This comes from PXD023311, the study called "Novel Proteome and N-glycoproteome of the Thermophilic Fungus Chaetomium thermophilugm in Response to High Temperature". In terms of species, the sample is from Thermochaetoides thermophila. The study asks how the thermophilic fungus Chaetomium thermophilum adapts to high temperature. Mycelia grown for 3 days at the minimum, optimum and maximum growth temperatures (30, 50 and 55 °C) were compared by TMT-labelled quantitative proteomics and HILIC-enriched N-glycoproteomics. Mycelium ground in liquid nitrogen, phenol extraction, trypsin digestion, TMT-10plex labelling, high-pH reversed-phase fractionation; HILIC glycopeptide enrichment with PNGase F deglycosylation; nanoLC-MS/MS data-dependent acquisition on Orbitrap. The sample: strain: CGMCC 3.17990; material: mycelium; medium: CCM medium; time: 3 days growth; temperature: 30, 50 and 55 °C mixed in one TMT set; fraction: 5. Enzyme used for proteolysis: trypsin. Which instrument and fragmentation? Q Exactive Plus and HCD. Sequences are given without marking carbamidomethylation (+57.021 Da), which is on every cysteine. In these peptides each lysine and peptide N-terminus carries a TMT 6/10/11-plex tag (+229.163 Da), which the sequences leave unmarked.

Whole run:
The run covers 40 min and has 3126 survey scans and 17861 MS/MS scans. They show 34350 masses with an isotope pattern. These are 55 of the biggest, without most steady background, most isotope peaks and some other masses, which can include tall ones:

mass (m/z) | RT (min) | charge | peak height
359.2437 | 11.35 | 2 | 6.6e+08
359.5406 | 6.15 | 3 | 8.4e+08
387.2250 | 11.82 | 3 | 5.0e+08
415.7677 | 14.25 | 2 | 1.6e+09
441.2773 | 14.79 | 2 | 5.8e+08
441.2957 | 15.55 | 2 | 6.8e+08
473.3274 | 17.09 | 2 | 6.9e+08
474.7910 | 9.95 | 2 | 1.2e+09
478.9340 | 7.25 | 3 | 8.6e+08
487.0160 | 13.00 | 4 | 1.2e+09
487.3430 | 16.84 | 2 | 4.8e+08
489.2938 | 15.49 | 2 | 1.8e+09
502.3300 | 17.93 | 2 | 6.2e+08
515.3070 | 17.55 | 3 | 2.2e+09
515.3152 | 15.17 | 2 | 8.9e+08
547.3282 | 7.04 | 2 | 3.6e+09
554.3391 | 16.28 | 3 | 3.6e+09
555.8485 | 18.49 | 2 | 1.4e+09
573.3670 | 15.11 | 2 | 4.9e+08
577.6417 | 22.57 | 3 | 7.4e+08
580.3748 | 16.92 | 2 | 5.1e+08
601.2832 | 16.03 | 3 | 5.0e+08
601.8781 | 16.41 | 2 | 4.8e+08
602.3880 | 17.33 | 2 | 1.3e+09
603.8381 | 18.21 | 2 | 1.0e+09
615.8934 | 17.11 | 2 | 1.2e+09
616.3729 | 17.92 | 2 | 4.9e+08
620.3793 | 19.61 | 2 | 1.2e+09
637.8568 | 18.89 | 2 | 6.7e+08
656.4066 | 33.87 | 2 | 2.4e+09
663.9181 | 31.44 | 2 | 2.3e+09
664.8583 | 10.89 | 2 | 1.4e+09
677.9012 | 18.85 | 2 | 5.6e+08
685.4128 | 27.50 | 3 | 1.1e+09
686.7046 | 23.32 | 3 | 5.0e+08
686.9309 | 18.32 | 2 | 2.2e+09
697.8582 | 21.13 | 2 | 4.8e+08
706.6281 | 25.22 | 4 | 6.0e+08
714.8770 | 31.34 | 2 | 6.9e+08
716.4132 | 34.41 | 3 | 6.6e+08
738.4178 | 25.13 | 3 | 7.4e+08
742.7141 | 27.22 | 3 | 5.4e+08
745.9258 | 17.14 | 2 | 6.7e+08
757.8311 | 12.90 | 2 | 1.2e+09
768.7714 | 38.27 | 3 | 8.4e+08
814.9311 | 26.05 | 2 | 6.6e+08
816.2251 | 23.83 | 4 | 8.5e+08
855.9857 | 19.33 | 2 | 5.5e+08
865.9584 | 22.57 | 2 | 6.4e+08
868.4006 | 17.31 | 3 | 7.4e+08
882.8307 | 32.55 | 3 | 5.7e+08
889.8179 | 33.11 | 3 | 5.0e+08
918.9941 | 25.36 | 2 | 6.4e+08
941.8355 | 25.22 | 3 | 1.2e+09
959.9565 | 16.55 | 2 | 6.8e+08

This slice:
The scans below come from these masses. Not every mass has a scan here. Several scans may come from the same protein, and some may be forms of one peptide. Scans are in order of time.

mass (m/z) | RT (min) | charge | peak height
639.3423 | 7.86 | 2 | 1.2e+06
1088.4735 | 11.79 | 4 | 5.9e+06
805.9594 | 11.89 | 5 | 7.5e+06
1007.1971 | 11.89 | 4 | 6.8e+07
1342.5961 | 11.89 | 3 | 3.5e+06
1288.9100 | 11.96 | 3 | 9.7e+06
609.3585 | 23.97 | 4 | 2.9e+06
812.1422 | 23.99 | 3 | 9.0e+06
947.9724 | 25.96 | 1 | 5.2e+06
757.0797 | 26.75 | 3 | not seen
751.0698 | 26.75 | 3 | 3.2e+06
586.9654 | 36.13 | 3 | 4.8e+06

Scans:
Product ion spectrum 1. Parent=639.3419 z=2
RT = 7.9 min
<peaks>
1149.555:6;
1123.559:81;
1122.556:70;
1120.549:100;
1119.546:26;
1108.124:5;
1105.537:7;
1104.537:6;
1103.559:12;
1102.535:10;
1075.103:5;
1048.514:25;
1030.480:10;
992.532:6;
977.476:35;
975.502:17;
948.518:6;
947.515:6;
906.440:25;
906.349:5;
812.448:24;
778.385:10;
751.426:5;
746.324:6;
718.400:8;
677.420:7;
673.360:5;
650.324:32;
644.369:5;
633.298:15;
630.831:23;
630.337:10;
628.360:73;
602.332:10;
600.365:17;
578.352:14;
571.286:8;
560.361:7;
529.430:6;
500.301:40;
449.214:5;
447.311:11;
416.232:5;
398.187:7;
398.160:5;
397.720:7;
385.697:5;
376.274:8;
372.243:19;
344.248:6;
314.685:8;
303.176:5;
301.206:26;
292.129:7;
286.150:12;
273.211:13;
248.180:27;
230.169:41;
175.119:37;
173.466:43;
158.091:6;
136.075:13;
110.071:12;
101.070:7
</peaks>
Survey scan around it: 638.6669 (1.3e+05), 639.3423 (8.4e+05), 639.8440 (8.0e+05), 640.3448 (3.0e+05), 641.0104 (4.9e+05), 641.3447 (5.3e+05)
Ion assignments: {"101.070": "imm Q", "136.075": "imm Y", "158.091": "y(1)-NH3", "175.119": "y(1)", "230.169": "cleaved tag", "273.211": "a(1)", "286.150": "y(2)-NH3", "292.129": "int(YQ)", "301.206": "b(1)", "303.176": "y(2)", "344.248": "a(2)", "372.243": "b(2)", "449.214": "y(3)-NH3", "500.301": "b(3)", "600.365": "a(4)", "628.360": "b(4)", "630.337": "prec-H2O^2+", "630.831": "prec-NH3^2+", "633.298": "y(5)-NH3", "650.324": "y(5)", "778.385": "y(6)", "812.448": "b(6)", "906.440": "y(7)", "947.515": "a(7)", "948.518": "a(7) isotope", "975.502": "b(7)", "977.476": "y(8)", "1103.559": "b(8)"}
Sequences that fit:
1) AAQQPSYQR	confident, 99%
From: Uncharacterized protein (CTHT_0010220, G0S0J3, Chaetomium thermophilum)

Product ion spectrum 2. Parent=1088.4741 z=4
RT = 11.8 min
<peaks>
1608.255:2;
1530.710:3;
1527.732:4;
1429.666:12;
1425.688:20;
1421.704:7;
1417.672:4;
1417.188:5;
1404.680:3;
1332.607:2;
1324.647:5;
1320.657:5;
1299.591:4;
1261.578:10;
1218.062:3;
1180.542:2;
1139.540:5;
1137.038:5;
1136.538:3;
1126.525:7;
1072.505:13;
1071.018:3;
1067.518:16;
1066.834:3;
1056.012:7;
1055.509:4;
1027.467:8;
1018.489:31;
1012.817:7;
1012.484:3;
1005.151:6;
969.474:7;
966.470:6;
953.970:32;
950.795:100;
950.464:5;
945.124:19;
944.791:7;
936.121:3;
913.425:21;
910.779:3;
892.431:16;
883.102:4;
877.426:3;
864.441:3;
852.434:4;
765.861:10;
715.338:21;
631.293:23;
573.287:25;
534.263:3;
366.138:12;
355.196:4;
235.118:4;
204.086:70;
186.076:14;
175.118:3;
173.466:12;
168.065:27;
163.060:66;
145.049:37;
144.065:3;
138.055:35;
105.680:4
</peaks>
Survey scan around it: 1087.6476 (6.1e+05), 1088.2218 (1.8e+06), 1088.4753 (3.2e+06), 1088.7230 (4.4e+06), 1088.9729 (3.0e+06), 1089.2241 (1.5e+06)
Ion assignments: {"138.055": "HexNAc fragment oxonium", "144.065": "HexNAc fragment oxonium", "168.065": "HexNAc-2H2O oxonium", "175.118": "y(1)", "186.076": "HexNAc-H2O oxonium", "204.086": "HexNAc oxonium", "235.118": "int(PH)", "355.196": "int(TPGV)", "366.138": "HexHexNAc oxonium", "573.287": "y(4)", "631.293": "y(10)^2+", "715.338": "y(12)^2+", "765.861": "y(13)^2+", "864.441": "b(6)", "883.102": "Y0^3+", "892.431": "y(16)^2+", "913.425": "y(7)", "950.795": "Y1^3+", "1018.489": "Y2^3+", "1027.467": "y(8)", "1072.505": "Y3^3+", "1126.525": "Y4^3+", "1180.542": "Y5^3+", "1261.578": "y(10)", "1332.607": "y(11)", "1425.688": "Y1^2+", "1429.666": "y(12)", "1530.710": "y(13)", "1608.255": "Y3^2+"}
Sequences that fit:
1) GN(HexNAc2Hex8)FTNTPGVTPAPHNPQDHFNR isolated at M+1	fairly confident, 90%
From: Uncharacterized protein (CTHT_0064040, G0SEK2, Chaetomium thermophilum)

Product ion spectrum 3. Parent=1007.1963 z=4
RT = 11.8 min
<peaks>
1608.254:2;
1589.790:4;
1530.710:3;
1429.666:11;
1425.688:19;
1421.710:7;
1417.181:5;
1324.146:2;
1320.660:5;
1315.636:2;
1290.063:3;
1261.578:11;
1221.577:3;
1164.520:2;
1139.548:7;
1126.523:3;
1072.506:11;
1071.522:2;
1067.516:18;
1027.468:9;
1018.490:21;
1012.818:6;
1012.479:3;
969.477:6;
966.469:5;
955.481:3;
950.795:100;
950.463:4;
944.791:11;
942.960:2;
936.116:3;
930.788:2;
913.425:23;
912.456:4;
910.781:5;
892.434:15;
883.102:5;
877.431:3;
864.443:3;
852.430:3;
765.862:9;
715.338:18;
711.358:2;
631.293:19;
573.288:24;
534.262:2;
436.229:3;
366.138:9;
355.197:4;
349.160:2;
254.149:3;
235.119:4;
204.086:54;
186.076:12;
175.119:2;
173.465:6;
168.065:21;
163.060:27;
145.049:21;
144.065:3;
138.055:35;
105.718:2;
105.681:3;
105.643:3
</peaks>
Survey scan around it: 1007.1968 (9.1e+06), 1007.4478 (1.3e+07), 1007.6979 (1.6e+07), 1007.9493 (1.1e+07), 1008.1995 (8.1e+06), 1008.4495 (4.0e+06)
Ion assignments: {"138.055": "HexNAc fragment oxonium", "144.065": "HexNAc fragment oxonium", "168.065": "HexNAc-2H2O oxonium", "175.119": "y(1)", "186.076": "HexNAc-H2O oxonium", "204.086": "HexNAc oxonium", "235.119": "int(PH)", "254.149": "int(PGV)", "349.160": "int(PHN)", "355.197": "int(TPGV)", "366.138": "HexHexNAc oxonium", "436.229": "y(3)", "573.288": "y(4)", "631.293": "y(10)^2+", "715.338": "y(12)^2+", "765.862": "y(13)^2+", "864.443": "b(6)", "883.102": "Y0^3+", "892.434": "y(16)^2+", "913.425": "y(7)", "942.960": "y(17)^2+", "950.795": "Y1^3+", "1018.490": "Y2^3+", "1027.468": "y(8)", "1072.506": "Y3^3+", "1126.523": "Y4^3+", "1164.520": "y(9)", "1261.578": "y(10)", "1324.146": "Y0^2+", "1425.688": "Y1^2+", "1429.666": "y(12)", "1530.710": "y(13)", "1608.254": "Y3^2+"}
Sequences that fit:
1) GN(HexNAc2Hex6)FTNTPGVTPAPHNPQDHFNR	fairly confident, 90%
From: Uncharacterized protein (CTHT_0064040, G0SEK2, Chaetomium thermophilum)

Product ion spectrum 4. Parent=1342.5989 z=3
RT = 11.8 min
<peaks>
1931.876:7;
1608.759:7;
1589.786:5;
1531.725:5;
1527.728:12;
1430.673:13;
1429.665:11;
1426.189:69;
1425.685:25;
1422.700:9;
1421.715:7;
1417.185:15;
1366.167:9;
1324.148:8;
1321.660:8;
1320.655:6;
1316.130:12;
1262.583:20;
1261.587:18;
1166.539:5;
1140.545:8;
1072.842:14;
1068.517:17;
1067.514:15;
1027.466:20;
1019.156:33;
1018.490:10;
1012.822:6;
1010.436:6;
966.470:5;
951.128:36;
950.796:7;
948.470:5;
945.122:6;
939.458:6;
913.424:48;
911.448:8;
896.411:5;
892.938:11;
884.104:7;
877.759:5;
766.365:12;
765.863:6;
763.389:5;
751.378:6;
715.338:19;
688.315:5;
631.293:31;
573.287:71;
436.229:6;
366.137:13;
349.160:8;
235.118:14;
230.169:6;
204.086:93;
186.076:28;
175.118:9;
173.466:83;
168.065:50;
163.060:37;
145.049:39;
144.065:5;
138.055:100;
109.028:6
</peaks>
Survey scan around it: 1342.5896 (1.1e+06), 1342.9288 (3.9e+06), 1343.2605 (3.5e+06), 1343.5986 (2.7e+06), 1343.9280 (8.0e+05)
Ion assignments: {"138.055": "HexNAc fragment oxonium", "144.065": "HexNAc fragment oxonium", "168.065": "HexNAc-2H2O oxonium", "175.118": "y(1)", "186.076": "HexNAc-H2O oxonium", "204.086": "HexNAc oxonium", "230.169": "cleaved tag", "235.118": "int(PH)", "349.160": "int(PHN)", "366.137": "HexHexNAc oxonium", "436.229": "y(3)", "573.287": "y(4)", "631.293": "y(10)^2+", "688.315": "y(5)", "715.338": "y(12)^2+", "763.389": "b(5)", "765.863": "y(13)^2+", "913.424": "y(7)", "950.796": "Y1^3+", "1010.436": "y(8)-NH3", "1018.490": "Y2^3+", "1027.466": "y(8)", "1261.587": "y(10)", "1262.583": "y(10) isotope", "1324.148": "Y0^2+", "1425.685": "Y1^2+", "1426.189": "Y1^2+ isotope", "1429.665": "y(12)", "1430.673": "y(12) isotope"}
Sequences that fit:
1) GN(HexNAc2Hex6)FTNTPGVTPAPHNPQDHFNR	fairly confident, 90%
From: Uncharacterized protein (CTHT_0064040, G0SEK2, Chaetomium thermophilum)

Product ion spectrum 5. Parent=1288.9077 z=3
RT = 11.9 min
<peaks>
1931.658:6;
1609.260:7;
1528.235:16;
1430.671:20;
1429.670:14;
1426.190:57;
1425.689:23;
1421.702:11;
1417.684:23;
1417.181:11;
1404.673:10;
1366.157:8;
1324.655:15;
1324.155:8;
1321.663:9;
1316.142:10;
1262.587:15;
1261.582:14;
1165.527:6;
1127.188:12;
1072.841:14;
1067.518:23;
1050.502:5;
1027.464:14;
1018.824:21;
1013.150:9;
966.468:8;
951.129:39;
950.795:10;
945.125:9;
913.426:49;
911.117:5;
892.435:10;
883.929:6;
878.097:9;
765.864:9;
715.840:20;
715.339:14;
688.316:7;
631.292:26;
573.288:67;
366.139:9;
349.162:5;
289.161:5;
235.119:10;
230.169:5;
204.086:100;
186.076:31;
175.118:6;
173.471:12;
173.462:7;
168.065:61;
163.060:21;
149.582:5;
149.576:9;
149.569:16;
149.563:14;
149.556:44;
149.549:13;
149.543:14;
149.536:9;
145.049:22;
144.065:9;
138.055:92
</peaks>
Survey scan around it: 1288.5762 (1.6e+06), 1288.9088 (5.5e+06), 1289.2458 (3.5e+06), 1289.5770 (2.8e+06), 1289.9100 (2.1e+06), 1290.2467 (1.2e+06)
Ion assignments: {"138.055": "HexNAc fragment oxonium", "144.065": "HexNAc fragment oxonium", "168.065": "HexNAc-2H2O oxonium", "175.118": "y(1)", "186.076": "HexNAc-H2O oxonium", "204.086": "HexNAc oxonium", "230.169": "cleaved tag", "235.119": "int(PH)", "289.161": "y(2)", "349.162": "int(PHN)", "366.139": "HexHexNAc oxonium", "573.288": "y(4)", "631.292": "y(10)^2+", "688.316": "y(5)", "715.339": "y(12)^2+", "715.840": "y(12)^2+ isotope", "765.864": "y(13)^2+", "892.435": "y(16)^2+", "913.426": "y(7)", "950.795": "Y1^3+", "951.129": "Y1^3+ isotope", "1027.464": "y(8)", "1050.502": "y(19)^2+", "1261.582": "y(10)", "1262.587": "y(10) isotope", "1324.155": "Y0^2+", "1324.655": "Y0^2+ isotope", "1425.689": "Y1^2+", "1426.190": "Y1^2+ isotope", "1429.670": "y(12)", "1430.671": "y(12) isotope"}
Sequences that fit:
1) GN(HexNAc2Hex5)FTNTPGVTPAPHNPQDHFNR isolated at M+1	fairly confident, 90%
From: Uncharacterized protein (CTHT_0064040, G0SEK2, Chaetomium thermophilum)

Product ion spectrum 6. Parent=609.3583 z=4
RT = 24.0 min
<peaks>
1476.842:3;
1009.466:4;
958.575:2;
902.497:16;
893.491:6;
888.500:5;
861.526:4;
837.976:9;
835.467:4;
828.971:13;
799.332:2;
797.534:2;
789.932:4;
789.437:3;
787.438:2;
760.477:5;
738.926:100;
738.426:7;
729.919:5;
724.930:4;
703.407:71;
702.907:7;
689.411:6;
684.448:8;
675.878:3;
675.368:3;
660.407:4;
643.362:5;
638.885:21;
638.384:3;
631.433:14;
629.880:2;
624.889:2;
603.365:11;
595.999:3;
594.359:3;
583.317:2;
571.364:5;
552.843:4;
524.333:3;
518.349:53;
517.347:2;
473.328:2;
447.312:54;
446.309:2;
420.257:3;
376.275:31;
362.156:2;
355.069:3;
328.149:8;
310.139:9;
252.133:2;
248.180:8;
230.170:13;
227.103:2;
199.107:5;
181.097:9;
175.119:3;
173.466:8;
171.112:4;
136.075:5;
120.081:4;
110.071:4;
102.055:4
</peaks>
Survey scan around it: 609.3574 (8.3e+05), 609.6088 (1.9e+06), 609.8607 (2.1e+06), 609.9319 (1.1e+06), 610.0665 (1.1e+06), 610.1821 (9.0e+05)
Ion assignments: {"102.055": "imm E", "120.081": "imm F", "171.112": "int(PT-CO)", "181.097": "int(PT-H2O)", "199.107": "int(PT)", "230.170": "cleaved tag", "310.139": "int(PTE-H2O)", "328.149": "int(PTE)", "376.275": "y(1)", "447.312": "y(2)", "518.349": "y(3)", "524.333": "b(5)^2+", "552.843": "b(6)^2+", "594.359": "b(7)-H2O^2+", "603.365": "b(7)^2+", "629.880": "b(8)-H2O^2+", "631.433": "y(4)", "638.885": "b(8)^2+", "703.407": "b(9)^2+", "729.919": "b(10)-H2O^2+", "738.926": "b(10)^2+", "760.477": "y(5)", "828.971": "b(12)-H2O^2+", "837.976": "b(12)^2+", "861.526": "y(6)", "893.491": "b(13)-H2O^2+", "902.497": "b(13)^2+", "958.575": "y(7)", "1476.842": "b(10)"}
Sequences that fit:
1) AKELFGTAEAPTELAAK	confident, 99%
From: U2 small nuclear ribonucleoprotein A' (CTHT_0034680, G0S6F0, Chaetomium thermophilum)

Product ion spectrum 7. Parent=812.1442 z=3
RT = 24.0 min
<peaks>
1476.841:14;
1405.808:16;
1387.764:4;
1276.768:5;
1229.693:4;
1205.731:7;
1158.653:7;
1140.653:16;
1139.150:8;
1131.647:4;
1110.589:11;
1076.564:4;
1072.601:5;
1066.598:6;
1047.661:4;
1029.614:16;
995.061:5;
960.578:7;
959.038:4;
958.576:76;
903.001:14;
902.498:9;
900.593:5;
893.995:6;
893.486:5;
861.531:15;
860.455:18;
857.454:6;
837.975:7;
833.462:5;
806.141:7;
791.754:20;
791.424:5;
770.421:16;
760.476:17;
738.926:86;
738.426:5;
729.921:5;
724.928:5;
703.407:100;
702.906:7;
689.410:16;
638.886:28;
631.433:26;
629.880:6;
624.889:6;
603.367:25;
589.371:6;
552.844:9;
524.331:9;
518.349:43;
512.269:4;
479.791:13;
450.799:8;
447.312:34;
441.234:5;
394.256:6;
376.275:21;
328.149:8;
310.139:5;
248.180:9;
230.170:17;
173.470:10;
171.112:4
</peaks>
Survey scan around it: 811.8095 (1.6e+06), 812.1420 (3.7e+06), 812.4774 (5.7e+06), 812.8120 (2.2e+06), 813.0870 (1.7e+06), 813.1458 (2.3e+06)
Same neutral mass as scan 6, in a different charge state and at about the same time. Recurring here: scan 6's b(13)^2+, y(1), y(2), y(3), y(4), y(5), y(6) and y(7).
Ion assignments: {"230.170": "cleaved tag", "310.139": "int(PTE-H2O)", "328.149": "int(PTE)", "376.275": "y(1)", "394.256": "b(3)^2+", "441.234": "int(PTEL)", "447.312": "y(2)", "450.799": "b(4)^2+", "479.791": "y(7)^2+", "512.269": "int(PTELA)", "518.349": "y(3)", "524.331": "b(5)^2+", "552.844": "b(6)^2+", "603.367": "b(7)^2+", "629.880": "b(8)-H2O^2+", "631.433": "y(4)", "638.886": "b(8)^2+", "703.407": "b(9)^2+", "729.921": "b(10)-H2O^2+", "738.926": "b(10)^2+", "760.476": "y(5)", "806.141": "prec-H2O^3+", "837.975": "b(12)^2+", "861.531": "y(6)", "893.486": "b(13)-H2O^2+", "893.995": "b(13)-H2O^2+ isotope", "900.593": "b(4)", "902.498": "b(13)^2+", "903.001": "b(13)^2+ isotope", "958.576": "y(7)", "959.038": "b(14)^2+", "1029.614": "y(8)", "1047.661": "b(5)", "1140.653": "y(9)-H2O", "1158.653": "y(9)", "1205.731": "b(7)", "1229.693": "y(10)", "1276.768": "b(8)", "1387.764": "y(12)", "1405.808": "b(9)", "1476.841": "b(10)"}
Sequences that fit:
1) AKELFGTAEAPTELAAK	confident, 99%
From: U2 small nuclear ribonucleoprotein A' (CTHT_0034680, G0S6F0, Chaetomium thermophilum)

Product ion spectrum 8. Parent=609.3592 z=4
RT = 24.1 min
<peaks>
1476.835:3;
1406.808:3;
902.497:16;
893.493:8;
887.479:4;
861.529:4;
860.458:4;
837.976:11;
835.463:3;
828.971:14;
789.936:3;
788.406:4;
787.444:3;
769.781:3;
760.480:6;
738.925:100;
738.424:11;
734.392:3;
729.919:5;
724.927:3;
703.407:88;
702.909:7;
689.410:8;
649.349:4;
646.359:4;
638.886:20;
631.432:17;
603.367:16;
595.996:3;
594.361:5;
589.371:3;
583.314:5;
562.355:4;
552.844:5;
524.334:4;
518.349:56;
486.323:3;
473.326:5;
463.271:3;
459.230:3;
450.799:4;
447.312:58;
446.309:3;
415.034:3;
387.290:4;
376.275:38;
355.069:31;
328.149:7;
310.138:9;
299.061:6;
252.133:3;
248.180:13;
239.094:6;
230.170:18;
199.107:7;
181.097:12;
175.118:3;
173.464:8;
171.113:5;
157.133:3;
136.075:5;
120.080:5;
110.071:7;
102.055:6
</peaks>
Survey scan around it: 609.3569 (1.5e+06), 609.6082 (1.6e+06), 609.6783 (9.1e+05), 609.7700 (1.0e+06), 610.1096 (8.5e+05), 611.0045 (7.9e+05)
The same neutral mass as scan 7, in a different charge state and at about the same time. Shared peaks include scan 7's b(12)^2+, b(13)^2+, y(1), y(2), y(3), y(4), y(5) and y(6).
Ion assignments: {"102.055": "imm E", "120.080": "imm F", "171.113": "int(PT-CO)", "181.097": "int(PT-H2O)", "199.107": "int(PT)", "230.170": "cleaved tag", "310.138": "int(PTE-H2O)", "328.149": "int(PTE)", "376.275": "y(1)", "447.312": "y(2)", "450.799": "b(4)^2+", "518.349": "y(3)", "524.334": "b(5)^2+", "552.844": "b(6)^2+", "594.361": "b(7)-H2O^2+", "603.367": "b(7)^2+", "631.432": "y(4)", "638.886": "b(8)^2+", "703.407": "b(9)^2+", "729.919": "b(10)-H2O^2+", "738.925": "b(10)^2+", "760.480": "y(5)", "787.444": "b(11)^2+", "828.971": "b(12)-H2O^2+", "837.976": "b(12)^2+", "861.529": "y(6)", "893.493": "b(13)-H2O^2+", "902.497": "b(13)^2+", "1476.835": "b(10)"}
Sequences that fit:
1) AKELFGTAEAPTELAAK	confident, 99%
From: U2 small nuclear ribonucleoprotein A' (CTHT_0034680, G0S6F0, Chaetomium thermophilum)

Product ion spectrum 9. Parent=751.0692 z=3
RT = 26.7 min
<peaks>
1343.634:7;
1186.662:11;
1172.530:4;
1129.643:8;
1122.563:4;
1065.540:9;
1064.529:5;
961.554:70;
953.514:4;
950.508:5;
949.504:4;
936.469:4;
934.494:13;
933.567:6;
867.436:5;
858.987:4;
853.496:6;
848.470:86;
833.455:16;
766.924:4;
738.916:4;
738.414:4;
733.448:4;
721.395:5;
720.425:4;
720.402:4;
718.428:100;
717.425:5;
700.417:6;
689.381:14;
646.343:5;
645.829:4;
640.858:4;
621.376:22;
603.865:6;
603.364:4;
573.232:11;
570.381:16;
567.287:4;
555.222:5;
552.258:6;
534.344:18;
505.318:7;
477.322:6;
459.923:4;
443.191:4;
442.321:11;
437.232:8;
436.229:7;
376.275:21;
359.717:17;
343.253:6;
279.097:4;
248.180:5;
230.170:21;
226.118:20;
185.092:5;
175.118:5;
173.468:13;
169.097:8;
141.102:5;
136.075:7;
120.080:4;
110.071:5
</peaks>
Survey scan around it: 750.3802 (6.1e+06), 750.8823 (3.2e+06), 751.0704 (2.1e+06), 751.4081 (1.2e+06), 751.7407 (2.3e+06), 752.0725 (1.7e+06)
Ion assignments: {"136.075": "imm Y", "141.102": "int(PA-CO)", "169.097": "int(PA)", "185.092": "int(PS)", "226.118": "int(PAG)", "230.170": "cleaved tag", "279.097": "int(YD)", "343.253": "b(1)", "359.717": "y(5)^2+", "376.275": "y(1)", "442.321": "b(2)", "477.322": "y(2)", "534.344": "y(3)", "570.381": "b(3)", "573.232": "int(PAGMTD)", "603.364": "y(4)-H2O", "621.376": "y(4)", "645.829": "y(11)^2+", "700.417": "y(5)-H2O", "718.428": "y(5)", "733.448": "b(4)", "833.455": "y(6)", "848.470": "b(5)", "934.494": "y(7)", "961.554": "b(6)", "1065.540": "y(8)", "1122.563": "y(9)", "1129.643": "b(8)", "1186.662": "b(9)"}
Sequences that fit:
1) LVQYDLPAGMTDPSGTK	confident, 99%
From: Mmc1 C-terminal domain-containing protein (CTHT_0065250, G0SG69, Chaetomium thermophilum)

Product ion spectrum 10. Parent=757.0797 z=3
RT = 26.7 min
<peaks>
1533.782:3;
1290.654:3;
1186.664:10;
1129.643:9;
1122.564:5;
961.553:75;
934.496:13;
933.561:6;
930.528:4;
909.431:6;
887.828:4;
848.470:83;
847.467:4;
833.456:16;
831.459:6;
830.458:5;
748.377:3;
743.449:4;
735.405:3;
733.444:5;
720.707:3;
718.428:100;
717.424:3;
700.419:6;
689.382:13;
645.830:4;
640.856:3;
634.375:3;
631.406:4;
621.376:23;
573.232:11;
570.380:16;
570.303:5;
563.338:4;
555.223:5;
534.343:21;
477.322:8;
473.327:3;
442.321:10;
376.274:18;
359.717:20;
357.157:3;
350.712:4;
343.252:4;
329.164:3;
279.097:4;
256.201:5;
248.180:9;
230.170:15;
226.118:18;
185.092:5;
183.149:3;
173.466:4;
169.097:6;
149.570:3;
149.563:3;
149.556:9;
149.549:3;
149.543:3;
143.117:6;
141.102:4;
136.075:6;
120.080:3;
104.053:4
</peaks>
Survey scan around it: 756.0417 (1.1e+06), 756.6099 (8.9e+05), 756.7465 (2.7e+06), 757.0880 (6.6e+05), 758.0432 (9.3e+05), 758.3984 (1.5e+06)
Ion assignments: {"104.053": "imm M", "136.075": "imm Y", "141.102": "int(PA-CO)", "169.097": "int(PA)", "185.092": "int(PS)", "226.118": "int(PAG)", "230.170": "cleaved tag", "279.097": "int(YD)", "343.252": "b(1)", "350.712": "y(5)-H2O^2+", "359.717": "y(5)^2+", "376.274": "y(1)", "442.321": "b(2)", "477.322": "y(2)", "534.343": "y(3)", "570.380": "b(3)", "621.376": "y(4)", "700.419": "y(5)-H2O", "718.428": "y(5)", "733.444": "b(4)", "830.458": "b(5)-H2O", "831.459": "b(5)-H2O isotope", "833.456": "y(6)", "848.470": "b(5)", "933.561": "a(6)", "934.496": "y(7)", "961.553": "b(6)", "1129.643": "b(8)", "1186.664": "b(9)"}
Sequences that fit:
1) LVQYDLPAGM(ox)TDPSGTK isolated at M+2	fairly confident, 90%
From: Mmc1 C-terminal domain-containing protein (CTHT_0065250, G0SG69, Chaetomium thermophilum)

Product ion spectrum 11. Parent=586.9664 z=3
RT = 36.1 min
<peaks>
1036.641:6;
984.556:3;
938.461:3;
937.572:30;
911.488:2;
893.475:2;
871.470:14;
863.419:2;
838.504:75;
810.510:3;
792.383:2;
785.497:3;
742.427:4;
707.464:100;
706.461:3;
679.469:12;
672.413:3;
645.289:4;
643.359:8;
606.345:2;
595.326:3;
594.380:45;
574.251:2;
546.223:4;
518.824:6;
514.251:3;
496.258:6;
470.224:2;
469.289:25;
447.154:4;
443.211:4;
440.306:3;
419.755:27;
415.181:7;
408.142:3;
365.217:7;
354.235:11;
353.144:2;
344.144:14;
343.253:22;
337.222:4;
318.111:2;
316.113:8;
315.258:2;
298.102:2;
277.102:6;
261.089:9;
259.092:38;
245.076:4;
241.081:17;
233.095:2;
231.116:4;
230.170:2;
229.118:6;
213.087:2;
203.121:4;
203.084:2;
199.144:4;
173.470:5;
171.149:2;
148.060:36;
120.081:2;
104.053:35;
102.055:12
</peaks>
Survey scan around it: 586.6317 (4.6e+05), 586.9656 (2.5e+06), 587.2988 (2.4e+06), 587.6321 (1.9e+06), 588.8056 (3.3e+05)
Ion assignments: {"102.055": "imm E", "104.053": "imm M", "148.060": "y(1)", "171.149": "int(VV-CO)", "199.144": "int(VV)", "203.084": "int(AM)", "203.121": "int(MV-CO)", "229.118": "int(VE)", "230.170": "cleaved tag", "231.116": "int(MV)", "233.095": "int(ME-CO)", "245.076": "int(ED)", "259.092": "y(2)-H2O", "261.089": "int(ME)", "277.102": "y(2)", "298.102": "int(EDA-H2O)", "315.258": "a(1)", "316.113": "int(EDA)", "318.111": "int(DAM)", "343.253": "b(1)", "344.144": "int(VED)", "365.217": "int(PPGI)", "408.142": "y(3)", "415.181": "int(VEDA)", "440.306": "b(2)", "443.211": "int(VVED)", "447.154": "int(EDAM)", "496.258": "int(PPGIM)", "594.380": "b(4)", "595.326": "int(PPGIMV)", "679.469": "a(5)", "707.464": "b(5)", "810.510": "a(6)", "838.504": "b(6)", "937.572": "b(7)", "1036.641": "b(8)"}
Sequences that fit:
1) LPPGIMVVEDAMEE	confident, 99%
From: U2 small nuclear ribonucleoprotein A' (CTHT_0034680, G0S6F0, Chaetomium thermophilum)

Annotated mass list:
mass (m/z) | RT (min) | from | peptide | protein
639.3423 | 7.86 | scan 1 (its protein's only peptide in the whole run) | AAQQPSYQR | Uncharacterized protein (G0S0J3) (rests on one peptide)
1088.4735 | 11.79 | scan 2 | GN(HexNAc2Hex8)FTNTPGVTPAPHNPQDHFNR isolated at M+1 | Uncharacterized protein (G0SEK2)
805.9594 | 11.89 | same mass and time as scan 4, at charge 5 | GN(HexNAc2Hex6)FTNTPGVTPAPHNPQDHFNR | Uncharacterized protein (G0SEK2)
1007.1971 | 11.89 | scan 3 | GN(HexNAc2Hex6)FTNTPGVTPAPHNPQDHFNR | Uncharacterized protein (G0SEK2)
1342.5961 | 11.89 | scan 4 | GN(HexNAc2Hex6)FTNTPGVTPAPHNPQDHFNR | Uncharacterized protein (G0SEK2)
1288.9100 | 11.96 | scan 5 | GN(HexNAc2Hex5)FTNTPGVTPAPHNPQDHFNR isolated at M+1 | Uncharacterized protein (G0SEK2)
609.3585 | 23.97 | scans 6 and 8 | AKELFGTAEAPTELAAK | U2 small nuclear ribonucleoprotein A' (G0S6F0)
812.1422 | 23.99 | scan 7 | AKELFGTAEAPTELAAK | U2 small nuclear ribonucleoprotein A' (G0S6F0)
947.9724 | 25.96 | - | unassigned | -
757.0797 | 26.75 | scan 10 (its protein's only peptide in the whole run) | LVQYDLPAGM(ox)TDPSGTK isolated at M+2 | Mmc1 C-terminal domain-containing protein (G0SG69) (rests on one peptide)
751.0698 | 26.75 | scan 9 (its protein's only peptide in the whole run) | LVQYDLPAGMTDPSGTK | Mmc1 C-terminal domain-containing protein (G0SG69) (rests on one peptide)
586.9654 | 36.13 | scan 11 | LPPGIMVVEDAMEE | U2 small nuclear ribonucleoprotein A' (G0S6F0)

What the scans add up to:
- Scans 6, 7, 8 and 11: 2 peptides of U2 small nuclear ribonucleoprotein A' (CTHT_0034680, G0S6F0, Chaetomium thermophilum). These scans cover residues 136-152 and 214-227 of its 242 residues.